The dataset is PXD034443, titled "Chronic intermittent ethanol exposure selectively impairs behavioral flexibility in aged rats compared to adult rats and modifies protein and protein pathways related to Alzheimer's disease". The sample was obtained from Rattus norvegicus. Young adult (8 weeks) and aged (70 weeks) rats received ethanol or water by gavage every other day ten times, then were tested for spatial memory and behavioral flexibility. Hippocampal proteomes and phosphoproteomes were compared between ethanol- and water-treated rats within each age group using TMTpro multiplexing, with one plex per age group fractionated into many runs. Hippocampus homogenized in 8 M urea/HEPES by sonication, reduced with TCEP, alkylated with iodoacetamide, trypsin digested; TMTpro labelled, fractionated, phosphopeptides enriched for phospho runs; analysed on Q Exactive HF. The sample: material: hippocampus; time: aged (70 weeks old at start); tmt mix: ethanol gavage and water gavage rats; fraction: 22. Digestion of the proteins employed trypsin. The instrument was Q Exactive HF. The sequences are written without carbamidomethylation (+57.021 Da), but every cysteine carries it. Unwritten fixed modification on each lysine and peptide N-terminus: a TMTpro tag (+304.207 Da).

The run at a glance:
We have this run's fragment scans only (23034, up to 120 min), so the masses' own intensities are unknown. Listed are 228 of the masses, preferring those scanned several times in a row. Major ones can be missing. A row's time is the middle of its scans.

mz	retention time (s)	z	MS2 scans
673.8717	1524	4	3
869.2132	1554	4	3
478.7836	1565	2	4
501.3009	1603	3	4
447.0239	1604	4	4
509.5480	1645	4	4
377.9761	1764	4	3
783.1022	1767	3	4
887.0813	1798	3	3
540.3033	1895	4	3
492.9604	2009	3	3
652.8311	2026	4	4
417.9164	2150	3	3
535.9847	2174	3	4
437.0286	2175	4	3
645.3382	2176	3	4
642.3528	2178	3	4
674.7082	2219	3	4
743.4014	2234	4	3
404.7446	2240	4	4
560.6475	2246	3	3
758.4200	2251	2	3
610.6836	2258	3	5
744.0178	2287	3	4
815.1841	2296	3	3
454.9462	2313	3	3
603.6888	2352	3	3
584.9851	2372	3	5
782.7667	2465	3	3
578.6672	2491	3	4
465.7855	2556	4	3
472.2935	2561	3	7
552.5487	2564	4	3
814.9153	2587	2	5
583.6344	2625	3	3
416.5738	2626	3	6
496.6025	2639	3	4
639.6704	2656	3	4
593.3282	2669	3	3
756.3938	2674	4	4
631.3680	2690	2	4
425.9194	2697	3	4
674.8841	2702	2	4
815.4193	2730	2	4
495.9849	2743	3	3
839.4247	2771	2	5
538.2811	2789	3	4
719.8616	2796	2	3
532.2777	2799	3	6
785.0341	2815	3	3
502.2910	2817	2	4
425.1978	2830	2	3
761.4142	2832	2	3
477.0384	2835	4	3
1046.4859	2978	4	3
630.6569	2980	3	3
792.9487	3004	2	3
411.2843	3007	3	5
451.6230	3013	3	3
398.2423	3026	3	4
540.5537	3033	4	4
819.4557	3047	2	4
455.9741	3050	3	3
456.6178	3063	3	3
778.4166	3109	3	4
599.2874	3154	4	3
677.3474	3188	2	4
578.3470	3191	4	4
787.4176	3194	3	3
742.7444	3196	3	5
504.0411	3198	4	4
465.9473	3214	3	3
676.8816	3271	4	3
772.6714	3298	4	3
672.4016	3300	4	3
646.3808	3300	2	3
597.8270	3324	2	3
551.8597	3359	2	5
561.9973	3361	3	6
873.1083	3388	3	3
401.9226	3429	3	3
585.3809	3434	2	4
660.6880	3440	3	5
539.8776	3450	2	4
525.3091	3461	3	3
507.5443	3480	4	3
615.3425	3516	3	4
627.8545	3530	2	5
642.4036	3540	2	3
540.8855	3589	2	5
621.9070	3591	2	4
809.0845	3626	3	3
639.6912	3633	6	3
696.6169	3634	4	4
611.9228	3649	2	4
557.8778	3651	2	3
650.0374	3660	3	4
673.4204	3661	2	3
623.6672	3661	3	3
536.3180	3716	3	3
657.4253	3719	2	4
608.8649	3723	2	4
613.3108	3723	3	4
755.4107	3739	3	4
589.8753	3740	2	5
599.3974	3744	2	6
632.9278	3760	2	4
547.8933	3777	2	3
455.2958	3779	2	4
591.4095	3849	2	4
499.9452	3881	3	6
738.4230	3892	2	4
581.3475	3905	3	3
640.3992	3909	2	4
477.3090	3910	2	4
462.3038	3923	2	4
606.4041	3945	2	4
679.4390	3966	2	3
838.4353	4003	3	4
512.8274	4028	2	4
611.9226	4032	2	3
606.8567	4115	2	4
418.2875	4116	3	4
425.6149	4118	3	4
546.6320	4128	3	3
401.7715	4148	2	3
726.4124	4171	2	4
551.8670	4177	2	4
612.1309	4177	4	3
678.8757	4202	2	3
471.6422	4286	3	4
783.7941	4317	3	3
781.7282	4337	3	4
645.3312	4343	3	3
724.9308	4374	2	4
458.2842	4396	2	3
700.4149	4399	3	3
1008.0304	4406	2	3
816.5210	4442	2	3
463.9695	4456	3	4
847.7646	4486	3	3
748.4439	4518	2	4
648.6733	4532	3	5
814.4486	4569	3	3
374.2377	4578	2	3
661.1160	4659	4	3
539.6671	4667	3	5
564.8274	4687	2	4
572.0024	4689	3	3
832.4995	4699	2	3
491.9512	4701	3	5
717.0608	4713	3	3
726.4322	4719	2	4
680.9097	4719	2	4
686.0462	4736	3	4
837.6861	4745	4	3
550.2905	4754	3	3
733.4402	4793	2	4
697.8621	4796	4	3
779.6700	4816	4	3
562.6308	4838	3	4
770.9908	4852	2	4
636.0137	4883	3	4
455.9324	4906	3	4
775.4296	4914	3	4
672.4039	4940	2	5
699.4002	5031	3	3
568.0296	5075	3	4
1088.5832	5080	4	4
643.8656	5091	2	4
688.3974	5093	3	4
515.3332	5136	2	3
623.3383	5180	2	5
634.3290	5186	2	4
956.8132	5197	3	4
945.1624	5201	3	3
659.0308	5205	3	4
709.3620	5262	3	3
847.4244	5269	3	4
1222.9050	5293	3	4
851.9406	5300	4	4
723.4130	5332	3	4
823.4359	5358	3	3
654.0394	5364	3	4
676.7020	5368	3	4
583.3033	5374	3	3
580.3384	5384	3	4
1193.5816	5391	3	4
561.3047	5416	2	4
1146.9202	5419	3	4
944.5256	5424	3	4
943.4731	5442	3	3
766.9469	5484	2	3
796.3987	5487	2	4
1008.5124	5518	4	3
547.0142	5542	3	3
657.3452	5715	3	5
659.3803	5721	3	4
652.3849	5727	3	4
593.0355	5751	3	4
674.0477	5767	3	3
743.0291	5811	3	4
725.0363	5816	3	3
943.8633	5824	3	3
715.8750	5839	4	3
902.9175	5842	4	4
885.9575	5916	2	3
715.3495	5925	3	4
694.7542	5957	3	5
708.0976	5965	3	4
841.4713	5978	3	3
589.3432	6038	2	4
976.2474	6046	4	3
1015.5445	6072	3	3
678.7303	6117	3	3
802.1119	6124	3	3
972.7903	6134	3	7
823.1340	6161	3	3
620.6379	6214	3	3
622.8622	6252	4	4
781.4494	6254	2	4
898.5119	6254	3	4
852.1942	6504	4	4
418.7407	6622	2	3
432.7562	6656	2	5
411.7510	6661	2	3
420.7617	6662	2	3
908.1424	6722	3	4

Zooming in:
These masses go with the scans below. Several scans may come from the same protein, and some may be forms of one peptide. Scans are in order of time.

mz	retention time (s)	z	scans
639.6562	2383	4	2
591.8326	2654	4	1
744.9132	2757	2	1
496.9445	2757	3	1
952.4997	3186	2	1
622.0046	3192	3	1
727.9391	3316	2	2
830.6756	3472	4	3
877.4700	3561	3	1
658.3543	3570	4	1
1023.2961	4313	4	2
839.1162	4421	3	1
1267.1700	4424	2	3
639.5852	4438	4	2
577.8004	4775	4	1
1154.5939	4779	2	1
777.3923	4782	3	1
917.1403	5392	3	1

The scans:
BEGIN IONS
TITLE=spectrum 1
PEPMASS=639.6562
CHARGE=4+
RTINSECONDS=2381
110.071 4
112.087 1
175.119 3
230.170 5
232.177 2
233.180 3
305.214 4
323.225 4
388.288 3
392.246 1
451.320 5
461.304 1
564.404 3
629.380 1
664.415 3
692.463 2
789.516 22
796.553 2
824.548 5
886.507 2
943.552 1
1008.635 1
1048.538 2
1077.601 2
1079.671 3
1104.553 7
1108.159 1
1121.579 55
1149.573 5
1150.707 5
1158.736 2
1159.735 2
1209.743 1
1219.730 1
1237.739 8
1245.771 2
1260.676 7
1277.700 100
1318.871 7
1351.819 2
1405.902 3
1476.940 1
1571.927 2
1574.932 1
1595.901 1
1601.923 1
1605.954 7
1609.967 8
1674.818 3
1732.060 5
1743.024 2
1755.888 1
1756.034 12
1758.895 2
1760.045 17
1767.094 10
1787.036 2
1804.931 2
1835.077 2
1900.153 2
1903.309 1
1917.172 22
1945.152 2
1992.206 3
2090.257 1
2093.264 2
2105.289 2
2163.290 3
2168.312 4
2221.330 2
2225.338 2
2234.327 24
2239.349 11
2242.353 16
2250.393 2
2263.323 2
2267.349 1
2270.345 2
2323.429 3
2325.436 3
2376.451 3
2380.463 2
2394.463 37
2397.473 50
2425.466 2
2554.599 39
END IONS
Plausible peptides:
* SKPSAASPKPGALK - 90%
From: Microtubule-associated protein 1B (Map1b, P15205)
Peak assignments: 305.214 tag ion | 392.246 b1 | 451.320 y1 | 461.304 b3++ | 564.404 y2 | 692.463 y4 | 789.516 y5 | 796.553 a2 | 824.548 b2 | 1008.635 b4 | 1079.671 b5 | 1150.707 b6 | 1209.743 a7 | 1219.730 b7-H2O | 1237.739 b7 | 1318.871 y7 | 1405.902 y8 | 1476.940 y9 | 1732.060 y12 | 1767.094 b9 | 1992.206 b12 | 2105.289 b13

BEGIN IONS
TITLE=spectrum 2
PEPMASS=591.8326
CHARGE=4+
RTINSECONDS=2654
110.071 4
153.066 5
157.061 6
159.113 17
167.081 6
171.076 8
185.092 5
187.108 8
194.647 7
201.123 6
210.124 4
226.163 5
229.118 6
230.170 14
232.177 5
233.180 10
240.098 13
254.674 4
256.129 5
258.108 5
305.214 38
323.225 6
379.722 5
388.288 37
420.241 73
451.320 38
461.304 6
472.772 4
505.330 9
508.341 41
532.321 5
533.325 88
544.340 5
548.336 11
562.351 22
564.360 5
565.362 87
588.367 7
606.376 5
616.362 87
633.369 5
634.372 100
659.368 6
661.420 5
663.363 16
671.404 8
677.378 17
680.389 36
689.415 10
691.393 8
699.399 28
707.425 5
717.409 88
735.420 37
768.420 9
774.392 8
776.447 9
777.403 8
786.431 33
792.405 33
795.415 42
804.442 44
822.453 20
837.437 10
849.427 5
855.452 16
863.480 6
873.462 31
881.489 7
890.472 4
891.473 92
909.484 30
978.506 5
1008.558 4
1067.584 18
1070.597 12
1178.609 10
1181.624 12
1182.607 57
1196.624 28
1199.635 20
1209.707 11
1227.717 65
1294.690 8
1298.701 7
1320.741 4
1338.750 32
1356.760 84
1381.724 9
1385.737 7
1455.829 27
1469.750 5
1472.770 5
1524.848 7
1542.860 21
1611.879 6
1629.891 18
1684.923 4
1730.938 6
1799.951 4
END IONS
Plausible peptides:
* DLTTSSVEKDN[Deamidated]GGK - 99%
From: Microtubule-associated protein 1B (Map1b, P15205)
Peak assignments: 159.113 int SV-CO | 187.108 int SV | 201.123 int VE-CO | 226.163 y1++ | 229.118 int VE | 254.674 y2++ | 305.214 tag ion | 420.241 b1 | 451.320 y1 | 505.330 a2 | 508.341 y2 | 533.325 b2 | 544.340 int EK-H2O | 548.336 y3-NH3 | 562.351 int EK | 565.362 y3 | 606.376 a3 | 616.362 b3-H2O | 634.372 b3 | 659.368 int EKD-H2O | 661.420 int VEK | 663.363 y4-NH3 | 677.378 int EKD | 680.389 y4 | 707.425 a4 | 717.409 b4-H2O | 735.420 b4 | 776.447 b9-H2O++ | 777.403 y5-H2O | 792.405 int EKDN[Deamidated] | 795.415 y5 | 804.442 b5-H2O | 822.453 b5 | 881.489 a6 | 891.473 b6-H2O | 909.484 b6 | 1008.558 b7 | 1209.707 y6-H2O | 1227.717 y6 | 1338.750 y7-H2O | 1356.760 y7 | 1455.829 y8 | 1524.848 y9-H2O | 1542.860 y9 | 1611.879 y10-H2O | 1629.891 y10 | 1684.923 b10 | 1730.938 y11 | 1799.951 b11

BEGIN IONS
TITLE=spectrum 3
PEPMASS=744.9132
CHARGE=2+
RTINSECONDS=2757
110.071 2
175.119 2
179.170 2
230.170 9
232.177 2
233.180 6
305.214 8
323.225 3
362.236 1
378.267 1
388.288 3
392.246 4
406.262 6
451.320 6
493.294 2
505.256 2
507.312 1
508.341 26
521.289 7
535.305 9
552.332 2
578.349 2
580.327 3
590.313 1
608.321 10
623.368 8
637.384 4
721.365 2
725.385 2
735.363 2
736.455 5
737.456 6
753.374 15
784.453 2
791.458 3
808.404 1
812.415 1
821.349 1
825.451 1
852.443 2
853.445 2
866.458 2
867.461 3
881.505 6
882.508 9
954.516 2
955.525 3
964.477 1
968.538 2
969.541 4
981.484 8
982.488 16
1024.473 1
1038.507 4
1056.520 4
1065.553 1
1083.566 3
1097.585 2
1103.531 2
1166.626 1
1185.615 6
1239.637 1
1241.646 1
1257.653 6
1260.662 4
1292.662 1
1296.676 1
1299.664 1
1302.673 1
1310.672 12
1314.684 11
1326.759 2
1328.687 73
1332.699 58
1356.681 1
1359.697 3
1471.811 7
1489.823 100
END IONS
Plausible peptides:
* SESPFEGK - 99%
From: Microtubule-associated protein 1B (Map1b, P15205)
Peak assignments: 305.214 tag ion | 392.246 b1 | 451.320 y1 | 493.294 a2 | 508.341 y2 | 521.289 b2 | 580.327 a3 | 590.313 b3-H2O | 608.321 b3 | 637.384 y3 | 784.453 y4 | 852.443 b5 | 881.505 y5 | 968.538 y6 | 981.484 b6 | 1038.507 b7 | 1097.585 y7

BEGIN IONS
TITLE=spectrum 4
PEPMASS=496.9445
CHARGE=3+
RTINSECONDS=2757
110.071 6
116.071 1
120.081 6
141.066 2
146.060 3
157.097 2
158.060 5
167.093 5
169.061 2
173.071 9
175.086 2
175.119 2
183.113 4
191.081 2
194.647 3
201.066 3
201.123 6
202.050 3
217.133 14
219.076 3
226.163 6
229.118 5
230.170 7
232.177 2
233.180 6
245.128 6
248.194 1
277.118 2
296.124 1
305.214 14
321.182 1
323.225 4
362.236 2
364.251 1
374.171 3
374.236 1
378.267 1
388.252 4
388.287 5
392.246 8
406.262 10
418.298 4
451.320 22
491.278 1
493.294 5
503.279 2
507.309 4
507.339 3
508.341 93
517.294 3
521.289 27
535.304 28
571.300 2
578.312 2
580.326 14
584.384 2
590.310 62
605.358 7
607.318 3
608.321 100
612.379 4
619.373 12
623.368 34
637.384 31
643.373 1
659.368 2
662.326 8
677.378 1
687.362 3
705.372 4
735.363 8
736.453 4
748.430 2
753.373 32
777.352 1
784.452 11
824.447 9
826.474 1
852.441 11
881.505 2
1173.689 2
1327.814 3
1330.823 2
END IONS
The same neutral mass as scan 3, at another charge and at about the same time. The peaks in common include that scan's b2, b3, b5, y1, y2, y3, y4 and y5.
Plausible peptides:
* SESPFEGK - 99%
From: Microtubule-associated protein 1B (Map1b, P15205)
Peak assignments: 120.081 Imm-F | 217.133 int PF-CO | 226.163 y1++ | 245.128 int PF | 277.118 int FE | 305.214 tag ion | 364.251 a1 | 374.171 int PFE | 392.246 b1 | 451.320 y1 | 493.294 a2 | 503.279 b2-H2O | 508.341 y2 | 521.289 b2 | 580.326 a3 | 590.310 b3-H2O | 608.321 b3 | 619.373 y3-H2O | 637.384 y3 | 677.378 a4 | 687.362 b4-H2O | 705.372 b4 | 784.452 y4 | 824.447 a5 | 852.441 b5 | 881.505 y5

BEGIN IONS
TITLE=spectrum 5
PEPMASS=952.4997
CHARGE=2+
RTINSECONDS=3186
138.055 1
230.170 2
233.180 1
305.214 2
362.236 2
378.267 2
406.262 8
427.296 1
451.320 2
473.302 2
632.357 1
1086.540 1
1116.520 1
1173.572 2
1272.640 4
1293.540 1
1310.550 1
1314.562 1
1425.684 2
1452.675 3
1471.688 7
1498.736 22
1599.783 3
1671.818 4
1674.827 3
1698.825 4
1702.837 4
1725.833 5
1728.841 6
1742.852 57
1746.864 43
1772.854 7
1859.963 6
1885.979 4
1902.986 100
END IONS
Plausible peptides: unidentified

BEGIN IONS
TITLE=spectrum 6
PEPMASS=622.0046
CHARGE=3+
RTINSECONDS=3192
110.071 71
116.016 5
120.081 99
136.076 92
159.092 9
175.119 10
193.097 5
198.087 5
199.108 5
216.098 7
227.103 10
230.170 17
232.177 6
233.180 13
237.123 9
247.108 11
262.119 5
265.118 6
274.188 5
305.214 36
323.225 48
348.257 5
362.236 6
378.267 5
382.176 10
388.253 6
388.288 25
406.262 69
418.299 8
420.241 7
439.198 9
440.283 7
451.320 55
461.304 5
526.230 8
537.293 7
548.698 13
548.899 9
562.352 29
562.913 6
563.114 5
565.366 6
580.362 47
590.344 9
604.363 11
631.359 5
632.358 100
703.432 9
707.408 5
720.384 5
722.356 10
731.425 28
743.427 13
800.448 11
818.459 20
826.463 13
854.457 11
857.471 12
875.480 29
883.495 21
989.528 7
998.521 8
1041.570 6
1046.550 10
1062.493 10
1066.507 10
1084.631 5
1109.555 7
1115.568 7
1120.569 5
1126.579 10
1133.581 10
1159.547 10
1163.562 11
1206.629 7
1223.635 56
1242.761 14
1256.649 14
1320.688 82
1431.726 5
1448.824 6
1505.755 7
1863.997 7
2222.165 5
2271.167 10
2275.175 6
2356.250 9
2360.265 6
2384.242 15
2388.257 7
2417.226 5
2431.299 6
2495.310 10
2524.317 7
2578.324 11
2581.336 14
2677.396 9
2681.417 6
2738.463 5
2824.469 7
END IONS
Plausible peptides:
* TPEVSGYT[Dehydrated]YEK - 90%
From: Microtubule-associated protein 1B (Map1b, P15205)
Peak assignments: 136.076 Imm-Y | 305.214 tag ion | 378.267 a1 | 406.262 b1 | 451.320 y1 | 562.352 y2-H2O | 580.362 y2 | 604.363 a3 | 632.358 b3 | 703.432 a4 | 731.425 b4 | 743.427 y3 | 800.448 b5-H2O | 818.459 b5 | 826.463 y4 | 857.471 b6-H2O | 875.480 b6 | 989.528 y5 | 1046.550 y6 | 1115.568 y7-H2O | 1133.581 y7 | 1863.997 p

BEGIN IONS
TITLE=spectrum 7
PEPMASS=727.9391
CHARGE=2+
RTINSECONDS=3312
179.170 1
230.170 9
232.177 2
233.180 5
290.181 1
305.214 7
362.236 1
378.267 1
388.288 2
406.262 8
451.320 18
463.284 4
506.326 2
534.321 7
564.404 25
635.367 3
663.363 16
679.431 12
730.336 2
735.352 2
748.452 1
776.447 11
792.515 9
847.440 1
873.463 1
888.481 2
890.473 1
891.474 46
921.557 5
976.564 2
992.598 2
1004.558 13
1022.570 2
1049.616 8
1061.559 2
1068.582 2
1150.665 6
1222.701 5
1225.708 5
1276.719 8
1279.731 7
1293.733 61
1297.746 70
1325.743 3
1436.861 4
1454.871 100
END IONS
Plausible peptides:
* TGAELDIK - 99%
From: Microtubule-associated protein 1B (Map1b, P15205)
Peak assignments: 305.214 tag ion | 378.267 a1 | 406.262 b1 | 451.320 y1 | 463.284 b2 | 506.326 a3 | 534.321 b3 | 564.404 y2 | 635.367 a4 | 663.363 b4 | 679.431 y3 | 748.452 a5 | 776.447 b5 | 792.515 y4 | 873.463 b6-H2O | 891.474 b6 | 921.557 y5 | 976.564 a7 | 992.598 y6 | 1004.558 b7 | 1049.616 y7 | 1454.871 p

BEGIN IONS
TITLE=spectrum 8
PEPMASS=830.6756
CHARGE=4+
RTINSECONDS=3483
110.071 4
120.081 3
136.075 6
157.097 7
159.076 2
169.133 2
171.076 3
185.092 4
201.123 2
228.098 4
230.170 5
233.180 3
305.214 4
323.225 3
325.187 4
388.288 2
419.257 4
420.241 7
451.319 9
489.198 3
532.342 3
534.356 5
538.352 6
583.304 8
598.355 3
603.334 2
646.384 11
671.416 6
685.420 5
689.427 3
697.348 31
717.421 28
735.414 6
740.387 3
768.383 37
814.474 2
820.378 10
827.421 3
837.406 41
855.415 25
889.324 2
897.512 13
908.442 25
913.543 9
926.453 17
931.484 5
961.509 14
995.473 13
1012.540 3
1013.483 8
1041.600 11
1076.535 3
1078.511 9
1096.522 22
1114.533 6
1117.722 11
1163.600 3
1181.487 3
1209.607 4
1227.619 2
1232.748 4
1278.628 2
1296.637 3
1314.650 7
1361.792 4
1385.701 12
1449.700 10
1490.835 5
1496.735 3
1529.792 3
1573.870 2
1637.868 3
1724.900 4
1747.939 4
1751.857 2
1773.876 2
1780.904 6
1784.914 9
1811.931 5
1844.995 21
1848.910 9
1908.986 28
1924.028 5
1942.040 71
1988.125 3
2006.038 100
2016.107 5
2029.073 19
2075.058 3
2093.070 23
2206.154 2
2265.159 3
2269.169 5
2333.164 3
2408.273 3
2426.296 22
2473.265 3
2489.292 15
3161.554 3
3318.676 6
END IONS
Plausible peptides:
* DYNASASTISPPSSM[Oxidation]EEDKFSK - 99%
From: Microtubule-associated protein 1B (Map1b, P15205)
Peak assignments: 120.081 Imm-F | 136.075 Imm-Y | 157.097 int SP-CO | 159.076 int AS | 185.092 int SP | 201.123 int IS | 305.214 tag ion | 420.241 b1 | 451.319 y1 | 538.352 y2 | 583.304 b2 | 685.420 y3 | 697.348 b3 | 740.387 a4 | 768.383 b4 | 827.421 a5 | 837.406 b5-H2O | 855.415 b5 | 908.442 b6-H2O | 926.453 b6 | 995.473 b7-H2O | 1013.483 b7 | 1096.522 b8-H2O | 1114.533 b8 | 1117.722 y4 | 1209.607 b9-H2O | 1227.619 b9 | 1232.748 y5 | 1296.637 b10-H2O | 1314.650 b10 | 1361.792 y6 | 1490.835 y7 | 1573.870 y8-CH4SO | 1637.868 y8 | 1724.900 y9 | 1747.939 y10-CH4SO | 1811.931 y10 | 1844.995 y11-CH4SO | 1908.986 y11 | 1942.040 y12-CH4SO | 2006.038 y12 | 2029.073 y13-CH4SO | 2075.058 y13-H2O | 2093.070 y13 | 2206.154 y14

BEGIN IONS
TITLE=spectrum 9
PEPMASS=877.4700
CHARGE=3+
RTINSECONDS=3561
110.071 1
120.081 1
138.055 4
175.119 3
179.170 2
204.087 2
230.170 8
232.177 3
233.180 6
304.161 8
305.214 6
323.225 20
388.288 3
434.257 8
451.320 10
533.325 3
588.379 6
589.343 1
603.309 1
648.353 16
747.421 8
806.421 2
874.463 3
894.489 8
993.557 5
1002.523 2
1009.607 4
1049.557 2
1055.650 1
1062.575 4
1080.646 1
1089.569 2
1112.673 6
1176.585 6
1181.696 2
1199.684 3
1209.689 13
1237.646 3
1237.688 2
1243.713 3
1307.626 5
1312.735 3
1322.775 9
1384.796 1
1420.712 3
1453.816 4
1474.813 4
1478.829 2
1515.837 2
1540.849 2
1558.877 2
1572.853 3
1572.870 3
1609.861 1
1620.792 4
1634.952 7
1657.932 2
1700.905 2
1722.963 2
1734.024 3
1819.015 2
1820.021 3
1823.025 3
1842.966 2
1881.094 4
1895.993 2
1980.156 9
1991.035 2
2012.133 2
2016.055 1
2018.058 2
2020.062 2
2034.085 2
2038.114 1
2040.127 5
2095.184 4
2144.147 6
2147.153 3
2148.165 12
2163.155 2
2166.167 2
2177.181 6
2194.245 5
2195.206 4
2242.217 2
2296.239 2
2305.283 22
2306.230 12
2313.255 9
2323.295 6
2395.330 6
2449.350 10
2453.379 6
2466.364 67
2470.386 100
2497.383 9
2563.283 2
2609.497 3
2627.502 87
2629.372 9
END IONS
Plausible peptides:
* KASDAEIMSSQSALALDER - 90%
From: Microtubule-associated protein 1B (Map1b, P15205)
Peak assignments: 175.119 y1 | 304.161 y2 | 305.214 tag ion | 603.309 y5 | 874.463 y8 | 1002.523 y9 | 1176.585 y11 | 1307.626 y12 | 1420.712 y13 | 1620.792 y15 | 2195.206 b16-NH3

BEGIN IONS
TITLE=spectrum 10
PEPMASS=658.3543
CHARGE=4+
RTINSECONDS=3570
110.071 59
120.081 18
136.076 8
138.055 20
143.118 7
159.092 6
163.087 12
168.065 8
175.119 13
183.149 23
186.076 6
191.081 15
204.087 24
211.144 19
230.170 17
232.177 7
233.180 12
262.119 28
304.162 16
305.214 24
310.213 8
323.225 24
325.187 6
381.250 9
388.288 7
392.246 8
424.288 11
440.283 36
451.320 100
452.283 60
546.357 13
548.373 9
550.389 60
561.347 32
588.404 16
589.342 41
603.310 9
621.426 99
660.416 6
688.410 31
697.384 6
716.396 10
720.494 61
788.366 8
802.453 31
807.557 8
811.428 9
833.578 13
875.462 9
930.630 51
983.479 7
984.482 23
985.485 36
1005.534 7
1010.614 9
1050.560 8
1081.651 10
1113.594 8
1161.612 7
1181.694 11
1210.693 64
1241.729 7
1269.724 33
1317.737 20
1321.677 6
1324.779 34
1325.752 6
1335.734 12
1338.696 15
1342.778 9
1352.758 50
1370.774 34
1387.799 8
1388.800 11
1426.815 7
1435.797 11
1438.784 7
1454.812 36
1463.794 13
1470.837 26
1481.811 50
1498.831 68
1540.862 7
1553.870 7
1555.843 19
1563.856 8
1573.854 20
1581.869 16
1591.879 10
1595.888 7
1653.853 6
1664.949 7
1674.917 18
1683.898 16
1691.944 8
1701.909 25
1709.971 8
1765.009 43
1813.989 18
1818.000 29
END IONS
The same neutral mass as scan 9, in a different charge state and at about the same time. Shared peaks include scan 9's y1, y2 and y5.
Plausible peptides:
* KASDAEIMSSQSALALDER - 90%
From: Microtubule-associated protein 1B (Map1b, P15205)
Peak assignments: 175.119 y1 | 304.162 y2 | 305.214 tag ion | 603.310 y5 | 716.396 y6 | 1010.614 b4 | 1081.651 b5 | 1210.693 b6 | 1426.815 a8 | 1454.812 b8

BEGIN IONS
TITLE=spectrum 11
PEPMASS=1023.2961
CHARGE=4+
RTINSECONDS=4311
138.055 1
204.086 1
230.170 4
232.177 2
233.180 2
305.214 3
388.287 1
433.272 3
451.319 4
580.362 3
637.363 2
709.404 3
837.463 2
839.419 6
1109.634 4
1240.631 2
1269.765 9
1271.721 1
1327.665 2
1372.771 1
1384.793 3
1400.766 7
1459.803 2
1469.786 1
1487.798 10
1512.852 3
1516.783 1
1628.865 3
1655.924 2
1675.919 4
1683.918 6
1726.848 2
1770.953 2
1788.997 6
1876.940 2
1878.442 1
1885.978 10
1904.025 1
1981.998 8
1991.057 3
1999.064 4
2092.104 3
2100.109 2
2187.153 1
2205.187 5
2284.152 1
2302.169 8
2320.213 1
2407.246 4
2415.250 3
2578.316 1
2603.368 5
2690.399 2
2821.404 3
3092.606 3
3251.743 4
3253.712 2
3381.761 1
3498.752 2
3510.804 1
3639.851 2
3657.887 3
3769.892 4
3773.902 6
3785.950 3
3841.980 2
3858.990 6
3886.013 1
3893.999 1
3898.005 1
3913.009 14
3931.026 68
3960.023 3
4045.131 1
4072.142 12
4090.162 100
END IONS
Plausible peptides:
* QGFSDKESPVSDLTSDLYQDKQEEK - 99%
From: Microtubule-associated protein 1B (Map1b, P15205)
Peak assignments: 305.214 tag ion | 433.272 b1 | 451.319 y1 | 580.362 y2 | 637.363 b3 | 709.404 y3 | 837.463 y4 | 839.419 b5 | 1269.765 y5 | 1271.721 b6 | 1372.771 a7 | 1384.793 y6 | 1400.766 b7 | 1459.803 a8 | 1469.786 b8-H2O | 1487.798 b8 | 1512.852 y7 | 1655.924 a10 | 1675.919 y8 | 1683.918 b10 | 1770.953 b11 | 1788.997 y9 | 1885.978 b12 | 1904.025 y10 | 1991.057 y11 | 1999.064 b13 | 2092.104 y12 | 2100.109 b14 | 2187.153 b15 | 2205.187 y13 | 2284.152 b16-H2O | 2302.169 b16 | 2320.213 y14 | 2407.246 y15 | 2415.250 b17 | 2578.316 b18 | 2603.368 y17 | 2690.399 y18 | 2821.404 b20 | 3251.743 y20 | 3253.712 b21 | 3381.761 b22 | 3510.804 b23 | 3639.851 b24 | 3657.887 y24 | 4090.162 p

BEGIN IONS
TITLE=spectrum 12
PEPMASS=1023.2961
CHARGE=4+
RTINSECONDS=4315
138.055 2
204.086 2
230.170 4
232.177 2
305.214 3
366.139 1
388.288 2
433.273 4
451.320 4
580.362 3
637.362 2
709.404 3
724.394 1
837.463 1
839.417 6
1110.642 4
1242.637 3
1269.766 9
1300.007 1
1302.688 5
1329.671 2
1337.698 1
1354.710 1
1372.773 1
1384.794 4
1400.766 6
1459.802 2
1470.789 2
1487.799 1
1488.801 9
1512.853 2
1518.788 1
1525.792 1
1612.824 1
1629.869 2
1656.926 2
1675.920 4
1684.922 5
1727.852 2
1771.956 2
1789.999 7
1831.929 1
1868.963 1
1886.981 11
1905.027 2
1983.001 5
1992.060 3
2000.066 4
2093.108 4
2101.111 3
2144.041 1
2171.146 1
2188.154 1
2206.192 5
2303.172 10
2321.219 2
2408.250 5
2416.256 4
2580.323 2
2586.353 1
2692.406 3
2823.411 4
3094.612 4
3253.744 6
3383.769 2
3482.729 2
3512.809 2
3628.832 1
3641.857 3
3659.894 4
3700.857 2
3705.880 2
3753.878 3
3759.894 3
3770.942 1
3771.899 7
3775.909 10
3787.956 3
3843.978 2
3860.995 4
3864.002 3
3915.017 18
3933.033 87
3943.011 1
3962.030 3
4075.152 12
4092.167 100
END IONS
Same precursor as scan 11 and at about the same time. Recurring here: that scan's y1, y2, y3, y4, y5, y6, y7 and y8.
Plausible peptides:
* QGFSDKESPVSDLTSDLYQDKQEEK - 99%
From: Microtubule-associated protein 1B (Map1b, P15205)
Peak assignments: 305.214 tag ion | 433.273 b1 | 451.320 y1 | 580.362 y2 | 637.362 b3 | 709.404 y3 | 724.394 b4 | 837.463 y4 | 839.417 b5 | 1269.766 y5 | 1372.773 a7 | 1384.794 y6 | 1400.766 b7 | 1459.802 a8 | 1487.799 b8 | 1512.853 y7 | 1675.920 y8 | 1771.956 y9-NH3 | 1868.963 b12-NH3 | 2188.154 y13-NH3 | 2303.172 y14-NH3 | 2586.353 y17-NH3

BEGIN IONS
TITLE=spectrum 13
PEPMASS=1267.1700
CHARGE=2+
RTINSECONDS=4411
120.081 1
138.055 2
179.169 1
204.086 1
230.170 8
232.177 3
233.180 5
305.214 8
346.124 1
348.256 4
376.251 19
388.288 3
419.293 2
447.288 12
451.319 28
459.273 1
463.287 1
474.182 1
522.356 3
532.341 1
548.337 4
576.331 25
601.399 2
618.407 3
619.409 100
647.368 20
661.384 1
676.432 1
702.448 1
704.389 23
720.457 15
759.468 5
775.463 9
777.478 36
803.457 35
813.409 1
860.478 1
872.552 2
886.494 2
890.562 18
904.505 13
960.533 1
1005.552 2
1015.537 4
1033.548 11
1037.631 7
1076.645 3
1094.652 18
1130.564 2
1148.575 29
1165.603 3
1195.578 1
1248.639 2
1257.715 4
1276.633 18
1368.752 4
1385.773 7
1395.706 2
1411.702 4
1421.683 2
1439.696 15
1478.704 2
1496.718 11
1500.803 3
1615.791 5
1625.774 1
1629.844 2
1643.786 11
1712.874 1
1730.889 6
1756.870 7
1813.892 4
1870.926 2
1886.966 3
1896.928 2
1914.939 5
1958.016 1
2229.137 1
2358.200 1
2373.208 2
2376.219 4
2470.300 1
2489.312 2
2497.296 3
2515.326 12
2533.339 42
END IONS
Plausible peptides:
* AAEAGVTEDQYGFLGTPAK - 99%
From: Microtubule-associated protein 1B (Map1b, P15205)
Peak assignments: 120.081 Imm-F | 305.214 tag ion | 346.124 int TED | 348.256 a1 | 376.251 b1 | 419.293 a2 | 447.288 b2 | 451.319 y1 | 474.182 int TEDQ | 522.356 y2 | 548.337 a3 | 576.331 b3 | 601.399 y3-H2O | 619.409 y3 | 647.368 b4 | 702.448 y4-H2O | 704.389 b5 | 720.457 y4 | 759.468 y5-H2O | 775.463 a6 | 777.478 y5 | 803.457 b6 | 872.552 y6-H2O | 886.494 b7-H2O | 890.562 y6 | 904.505 b7 | 1005.552 a8 | 1015.537 b8-H2O | 1033.548 b8 | 1037.631 y7 | 1076.645 y8-H2O | 1094.652 y8 | 1130.564 b9-H2O | 1148.575 b9 | 1248.639 a10 | 1257.715 y9 | 1276.633 b10 | 1368.752 y10-NH3 | 1385.773 y10 | 1411.702 a11 | 1421.683 b11-H2O | 1439.696 b11 | 1478.704 b12-H2O | 1496.718 b12 | 1500.803 y11 | 1615.791 a13 | 1625.774 b13-H2O | 1629.844 y12 | 1643.786 b13 | 1712.874 y13-H2O | 1730.889 y13 | 1756.870 b14 | 1813.892 b15 | 1886.966 y15 | 1896.928 b16-H2O | 1914.939 b16 | 1958.016 y16 | 2533.339 p

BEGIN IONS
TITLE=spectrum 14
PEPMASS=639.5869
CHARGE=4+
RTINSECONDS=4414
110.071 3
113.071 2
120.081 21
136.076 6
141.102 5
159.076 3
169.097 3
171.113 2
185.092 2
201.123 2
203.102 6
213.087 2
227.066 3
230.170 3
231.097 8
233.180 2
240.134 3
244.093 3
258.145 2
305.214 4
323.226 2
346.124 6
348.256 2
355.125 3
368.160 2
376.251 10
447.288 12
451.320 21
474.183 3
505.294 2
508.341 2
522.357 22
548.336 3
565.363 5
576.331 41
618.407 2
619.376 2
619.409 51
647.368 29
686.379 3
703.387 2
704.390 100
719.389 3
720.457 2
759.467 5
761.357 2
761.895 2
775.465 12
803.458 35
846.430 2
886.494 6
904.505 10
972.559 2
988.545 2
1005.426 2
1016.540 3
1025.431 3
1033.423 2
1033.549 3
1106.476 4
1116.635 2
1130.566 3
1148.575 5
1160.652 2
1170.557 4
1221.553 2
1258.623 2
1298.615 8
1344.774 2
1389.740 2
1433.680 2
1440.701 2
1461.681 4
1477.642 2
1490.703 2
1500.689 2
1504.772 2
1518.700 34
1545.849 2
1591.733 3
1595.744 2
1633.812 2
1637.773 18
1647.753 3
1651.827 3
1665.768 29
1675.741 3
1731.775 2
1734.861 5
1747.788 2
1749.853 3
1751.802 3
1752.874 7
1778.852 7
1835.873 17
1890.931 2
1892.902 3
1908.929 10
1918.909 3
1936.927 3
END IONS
Relative to scan 13, the neutral mass is about 21.99 Da heavier. The peaks in common include scan 13's b5, b6, b7, b8, y1, y2, y3 and y4. Moved by the same mass: scan 13's b9 to 1170.557, b10 to 1298.615, b11 to 1461.681, b12 to 1518.700, b13 to 1665.768.
Plausible peptides:
* AAEAGVTEDQYGFLGTPAK plus a sodium ion in place of a proton (+21.982 Da), site not determined - 90%
From: Microtubule-associated protein 1B (Map1b, P15205)
Peak assignments: 120.081 Imm-F | 136.076 Imm-Y | 141.102 int PA-CO | 159.076 int GT | 169.097 int PA | 171.113 int LG | 201.123 int VT | 203.102 int TE-CO | 213.087 int TE-H2O | 231.097 int TE | 240.134 int GVT-H2O | 258.145 int GVT | 305.214 tag ion | 348.256 a1 | 368.160 int YGF | 376.251 b1 | 447.288 b2 | 451.320 y1 | 522.357 y2 | 548.336 a3 | 576.331 b3 | 619.376 a4 | 619.409 y3 | 647.368 b4 | 686.379 b5-H2O | 704.390 b5 | 720.457 y4 | 759.467 y5-H2O | 761.895 y11++ | 775.465 a6 | 803.458 b6 | 886.494 b7-H2O | 904.505 b7 | 1033.549 b8 | 1170.557 b9 | 1298.615 b10 | 1433.680 a11 | 1461.681 b11 | 1490.703 a12 | 1500.689 b12-H2O | 1504.772 y11-H2O | 1518.700 b12 | 1633.812 y12-H2O | 1637.773 a13 | 1647.753 b13-H2O | 1651.827 y12 | 1665.768 b13 | 1734.861 y13-H2O | 1752.874 y13 | 1778.852 b14 | 1835.873 b15 | 1908.929 a16 | 1918.909 b16-H2O | 1936.927 b16

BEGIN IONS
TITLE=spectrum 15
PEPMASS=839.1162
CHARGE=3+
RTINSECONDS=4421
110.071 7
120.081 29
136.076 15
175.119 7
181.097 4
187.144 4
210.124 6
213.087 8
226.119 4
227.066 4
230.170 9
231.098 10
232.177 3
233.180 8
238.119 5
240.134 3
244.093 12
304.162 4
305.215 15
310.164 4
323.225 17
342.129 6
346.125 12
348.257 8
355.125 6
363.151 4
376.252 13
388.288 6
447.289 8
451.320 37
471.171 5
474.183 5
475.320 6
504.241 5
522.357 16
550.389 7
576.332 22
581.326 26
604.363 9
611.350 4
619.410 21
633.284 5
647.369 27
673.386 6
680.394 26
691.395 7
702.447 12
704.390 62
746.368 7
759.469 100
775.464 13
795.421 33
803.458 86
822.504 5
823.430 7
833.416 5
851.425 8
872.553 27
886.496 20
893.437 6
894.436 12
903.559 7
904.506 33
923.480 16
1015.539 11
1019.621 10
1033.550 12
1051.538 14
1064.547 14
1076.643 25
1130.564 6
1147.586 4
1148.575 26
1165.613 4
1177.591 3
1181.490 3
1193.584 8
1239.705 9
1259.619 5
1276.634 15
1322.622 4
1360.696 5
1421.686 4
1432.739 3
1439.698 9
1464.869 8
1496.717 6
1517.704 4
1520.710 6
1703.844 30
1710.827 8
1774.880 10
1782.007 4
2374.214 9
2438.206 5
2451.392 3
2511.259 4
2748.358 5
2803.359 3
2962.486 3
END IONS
Against scan 13, the neutral mass is about 18.00 Da lighter. Recurring here: that scan's b8, b9, b10, b11, b12, y1, y2 and y3. Shifted by that mass: that scan's y4 to 702.447, y5 to 759.469, y6 to 872.553, y7 to 1019.621, y8 to 1076.643.
Plausible peptides:
* AAEAGVTEDQYGFLGT[Dehydrated]PAK - 90%
From: Microtubule-associated protein 1B (Map1b, P15205)
Peak assignments: 120.081 Imm-F | 136.076 Imm-Y | 181.097 int T[Dehydrated]P | 213.087 int TE-H2O | 231.098 int TE | 238.119 int GT[Dehydrated]P | 244.093 int DQ | 305.215 tag ion | 346.125 int TED | 348.257 a1 | 376.252 b1 | 447.289 b2 | 451.320 y1 | 474.183 int TEDQ | 522.357 y2 | 576.332 b3 | 611.350 y9-H2O++ | 619.410 y3 | 647.369 b4 | 702.447 y4 | 704.390 b5 | 759.469 y5 | 775.464 a6 | 803.458 b6 | 872.553 y6 | 886.496 b7-H2O | 904.506 b7 | 1015.539 b8-H2O | 1019.621 y7 | 1033.550 b8 | 1076.643 y8 | 1130.564 b9-H2O | 1148.575 b9 | 1239.705 y9 | 1259.619 b10-NH3 | 1276.634 b10 | 1421.686 b11-H2O | 1439.698 b11 | 1496.717 b12

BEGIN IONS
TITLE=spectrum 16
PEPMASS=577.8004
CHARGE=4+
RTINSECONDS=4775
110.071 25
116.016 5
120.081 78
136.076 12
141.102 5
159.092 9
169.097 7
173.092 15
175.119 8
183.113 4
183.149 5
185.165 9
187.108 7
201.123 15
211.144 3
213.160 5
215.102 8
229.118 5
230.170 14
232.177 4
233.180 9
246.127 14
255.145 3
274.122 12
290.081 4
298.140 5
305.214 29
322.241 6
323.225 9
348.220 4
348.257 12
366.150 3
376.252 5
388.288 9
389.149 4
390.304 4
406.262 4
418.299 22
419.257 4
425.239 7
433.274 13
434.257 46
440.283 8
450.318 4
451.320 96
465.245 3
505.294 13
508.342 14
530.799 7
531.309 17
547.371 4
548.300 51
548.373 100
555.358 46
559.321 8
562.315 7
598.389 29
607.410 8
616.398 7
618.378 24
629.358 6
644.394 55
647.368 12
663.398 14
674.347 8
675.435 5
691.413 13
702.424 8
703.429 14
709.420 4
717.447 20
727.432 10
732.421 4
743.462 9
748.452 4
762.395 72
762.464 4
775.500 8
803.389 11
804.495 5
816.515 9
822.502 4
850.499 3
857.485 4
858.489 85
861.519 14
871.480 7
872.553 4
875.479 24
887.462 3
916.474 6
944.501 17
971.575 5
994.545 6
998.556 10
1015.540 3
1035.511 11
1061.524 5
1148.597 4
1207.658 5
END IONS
Plausible peptides:
* QDVDLCLVSSCEFK - 99%
From: Microtubule-associated protein 1B (Map1b, P15205)
Peak assignments: 120.081 Imm-F | 305.214 tag ion | 389.149 int DLC | 433.274 b1 | 451.320 y1 | 548.300 b2 | 598.389 y2 | 629.358 b3-H2O | 647.368 b3 | 709.420 y3-H2O | 727.432 y3 | 762.395 b4 | 875.479 b5 | 887.462 y4 | 1035.511 b6 | 1061.524 y6 | 1148.597 b7

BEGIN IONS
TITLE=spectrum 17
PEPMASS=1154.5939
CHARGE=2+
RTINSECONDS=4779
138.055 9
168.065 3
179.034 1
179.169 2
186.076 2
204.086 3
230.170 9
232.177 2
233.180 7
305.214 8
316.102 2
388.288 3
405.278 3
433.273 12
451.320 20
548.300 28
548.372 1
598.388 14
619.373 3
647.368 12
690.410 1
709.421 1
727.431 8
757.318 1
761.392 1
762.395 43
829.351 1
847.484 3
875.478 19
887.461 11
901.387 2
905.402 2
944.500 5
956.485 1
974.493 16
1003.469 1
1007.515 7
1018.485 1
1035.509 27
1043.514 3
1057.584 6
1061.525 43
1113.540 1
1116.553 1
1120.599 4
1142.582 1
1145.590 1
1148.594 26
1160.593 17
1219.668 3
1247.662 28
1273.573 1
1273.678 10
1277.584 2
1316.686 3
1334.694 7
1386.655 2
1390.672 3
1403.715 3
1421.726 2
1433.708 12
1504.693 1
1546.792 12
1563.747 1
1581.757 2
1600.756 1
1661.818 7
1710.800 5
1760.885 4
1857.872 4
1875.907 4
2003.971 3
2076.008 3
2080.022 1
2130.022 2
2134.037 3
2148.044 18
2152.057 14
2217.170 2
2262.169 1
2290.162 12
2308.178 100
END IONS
Same neutral mass as scan 16, at another charge and at about the same time. Recurring here: scan 16's b5, b6, b7, y1, y2, y3, y4 and y6.
Plausible peptides:
* QDVDLCLVSSCEFK - 99%
From: Microtubule-associated protein 1B (Map1b, P15205)
Peak assignments: 305.214 tag ion | 405.278 a1 | 433.273 b1 | 451.320 y1 | 548.300 b2 | 598.388 y2 | 619.373 a3 | 647.368 b3 | 709.421 y3-H2O | 727.431 y3 | 762.395 b4 | 847.484 a5 | 875.478 b5 | 887.461 y4 | 956.485 y5-H2O | 974.493 y5 | 1007.515 a6 | 1018.485 b6-NH3 | 1035.509 b6 | 1043.514 y6-H2O | 1061.525 y6 | 1120.599 a7 | 1142.582 y7-H2O | 1145.590 p-H2O++ | 1148.594 b7 | 1160.593 y7 | 1219.668 a8 | 1247.662 b8 | 1273.678 y8 | 1316.686 b9-H2O | 1334.694 b9 | 1403.715 b10-H2O | 1421.726 b10 | 1433.708 y9 | 1546.792 y10 | 1563.747 b11-H2O | 1581.757 b11 | 1661.818 y11 | 1710.800 b12 | 1760.885 y12 | 1857.872 b13 | 1875.907 y13 | 2308.178 p

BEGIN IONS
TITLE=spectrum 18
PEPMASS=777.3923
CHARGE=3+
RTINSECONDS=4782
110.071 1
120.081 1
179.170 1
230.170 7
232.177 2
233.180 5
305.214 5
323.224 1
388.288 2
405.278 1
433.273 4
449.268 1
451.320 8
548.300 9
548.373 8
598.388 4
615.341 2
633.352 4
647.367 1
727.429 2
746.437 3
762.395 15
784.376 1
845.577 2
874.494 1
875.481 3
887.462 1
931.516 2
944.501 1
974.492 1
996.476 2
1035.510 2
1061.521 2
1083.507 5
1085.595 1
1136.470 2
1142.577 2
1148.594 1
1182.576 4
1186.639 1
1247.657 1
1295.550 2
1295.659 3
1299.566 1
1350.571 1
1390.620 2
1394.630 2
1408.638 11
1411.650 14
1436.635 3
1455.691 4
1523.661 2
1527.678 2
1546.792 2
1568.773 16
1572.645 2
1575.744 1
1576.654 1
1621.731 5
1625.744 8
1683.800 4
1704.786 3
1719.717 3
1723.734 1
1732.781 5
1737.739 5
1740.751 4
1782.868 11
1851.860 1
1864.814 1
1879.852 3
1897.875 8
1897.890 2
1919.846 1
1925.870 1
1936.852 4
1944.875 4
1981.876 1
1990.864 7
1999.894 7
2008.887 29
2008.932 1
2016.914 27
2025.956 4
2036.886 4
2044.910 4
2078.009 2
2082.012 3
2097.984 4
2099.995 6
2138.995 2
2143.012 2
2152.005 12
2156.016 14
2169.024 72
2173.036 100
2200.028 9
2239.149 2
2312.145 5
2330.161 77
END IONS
Plausible peptides: none found

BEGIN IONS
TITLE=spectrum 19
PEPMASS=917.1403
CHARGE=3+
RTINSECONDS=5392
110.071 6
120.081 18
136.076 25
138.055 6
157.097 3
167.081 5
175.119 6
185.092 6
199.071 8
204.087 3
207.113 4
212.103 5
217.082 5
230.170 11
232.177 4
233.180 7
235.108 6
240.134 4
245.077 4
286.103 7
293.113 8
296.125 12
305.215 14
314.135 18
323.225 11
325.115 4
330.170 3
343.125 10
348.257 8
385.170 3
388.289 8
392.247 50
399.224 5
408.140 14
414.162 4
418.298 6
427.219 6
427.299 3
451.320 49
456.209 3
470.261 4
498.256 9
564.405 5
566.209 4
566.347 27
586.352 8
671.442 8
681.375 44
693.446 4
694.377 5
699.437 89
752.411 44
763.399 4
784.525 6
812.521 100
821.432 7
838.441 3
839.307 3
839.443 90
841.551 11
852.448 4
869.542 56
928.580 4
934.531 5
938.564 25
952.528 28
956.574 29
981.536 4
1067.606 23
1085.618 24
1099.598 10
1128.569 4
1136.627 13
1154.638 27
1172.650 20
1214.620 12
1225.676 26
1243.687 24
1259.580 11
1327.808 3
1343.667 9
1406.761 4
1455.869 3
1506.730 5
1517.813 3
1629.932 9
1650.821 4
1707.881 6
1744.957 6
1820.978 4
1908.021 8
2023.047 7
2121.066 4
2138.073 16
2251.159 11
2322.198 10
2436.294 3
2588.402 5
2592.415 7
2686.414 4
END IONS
Plausible peptides:
* SPPLIGSESAYEDFLSADDK - 99%
From: Microtubule-associated protein 1B (Map1b, P15205)
Peak assignments: 120.081 Imm-F | 136.076 Imm-Y | 199.071 int SE-H2O | 207.113 int AY-CO | 217.082 int SE | 235.108 int AY | 245.077 int ED | 293.113 int YE | 305.215 tag ion | 392.247 b1 | 408.140 int YED | 451.320 y1 | 566.347 y2 | 586.352 b3 | 671.442 a4 | 681.375 y3 | 699.437 b4 | 752.411 y4 | 784.525 a5 | 812.521 b5 | 821.432 y5-H2O | 839.443 y5 | 841.551 a6 | 869.542 b6 | 928.580 a7 | 938.564 b7-H2O | 952.528 y6 | 956.574 b7 | 1067.606 b8-H2O | 1085.618 b8 | 1099.598 y7 | 1154.638 b9-H2O | 1172.650 b9 | 1214.620 y8 | 1225.676 b10-H2O | 1243.687 b10 | 1343.667 y9 | 1406.761 b11 | 1506.730 y10 | 1650.821 b13

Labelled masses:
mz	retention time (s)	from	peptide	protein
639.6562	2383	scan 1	SKPSAASPKPGALK	Map1b
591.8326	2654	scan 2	DLTTSSVEKDN[Deamidated]GGK	Map1b
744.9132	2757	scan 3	SESPFEGK	Map1b
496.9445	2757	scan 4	SESPFEGK	Map1b
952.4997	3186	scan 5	no label	-
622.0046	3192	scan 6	TPEVSGYT[Dehydrated]YEK	Map1b
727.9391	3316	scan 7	TGAELDIK	Map1b
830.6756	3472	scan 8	DYNASASTISPPSSM[Oxidation]EEDKFSK	Map1b
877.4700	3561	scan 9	KASDAEIMSSQSALALDER	Map1b
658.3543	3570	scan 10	KASDAEIMSSQSALALDER	Map1b
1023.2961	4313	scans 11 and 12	QGFSDKESPVSDLTSDLYQDKQEEK	Map1b
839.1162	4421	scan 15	AAEAGVTEDQYGFLGT[Dehydrated]PAK	Map1b
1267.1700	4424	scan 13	AAEAGVTEDQYGFLGTPAK	Map1b
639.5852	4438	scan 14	AAEAGVTEDQYGFLGTPAK with a sodium ion in place of a proton (+21.982 Da); the site is not settled	Map1b
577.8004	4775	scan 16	QDVDLCLVSSCEFK	Map1b
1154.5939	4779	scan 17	QDVDLCLVSSCEFK	Map1b
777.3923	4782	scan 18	no label	-
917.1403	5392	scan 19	SPPLIGSESAYEDFLSADDK	Map1b

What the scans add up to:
- Scans 1, 2, 3, 4, 6, 7, 8, 9, 10, 11, 12, 13, 14, 15, 16, 17 and 19: 11 peptides of Microtubule-associated protein 1B (Map1b, P15205). These scans cover residues 1046-1064, 1192-1213, 1229-1236, 1393-1412, 1418-1425, 1429-1453, 1469-1487, 1843-1856, 1959-1969, 2071-2084 and 2258-2271 of its 2461 residues.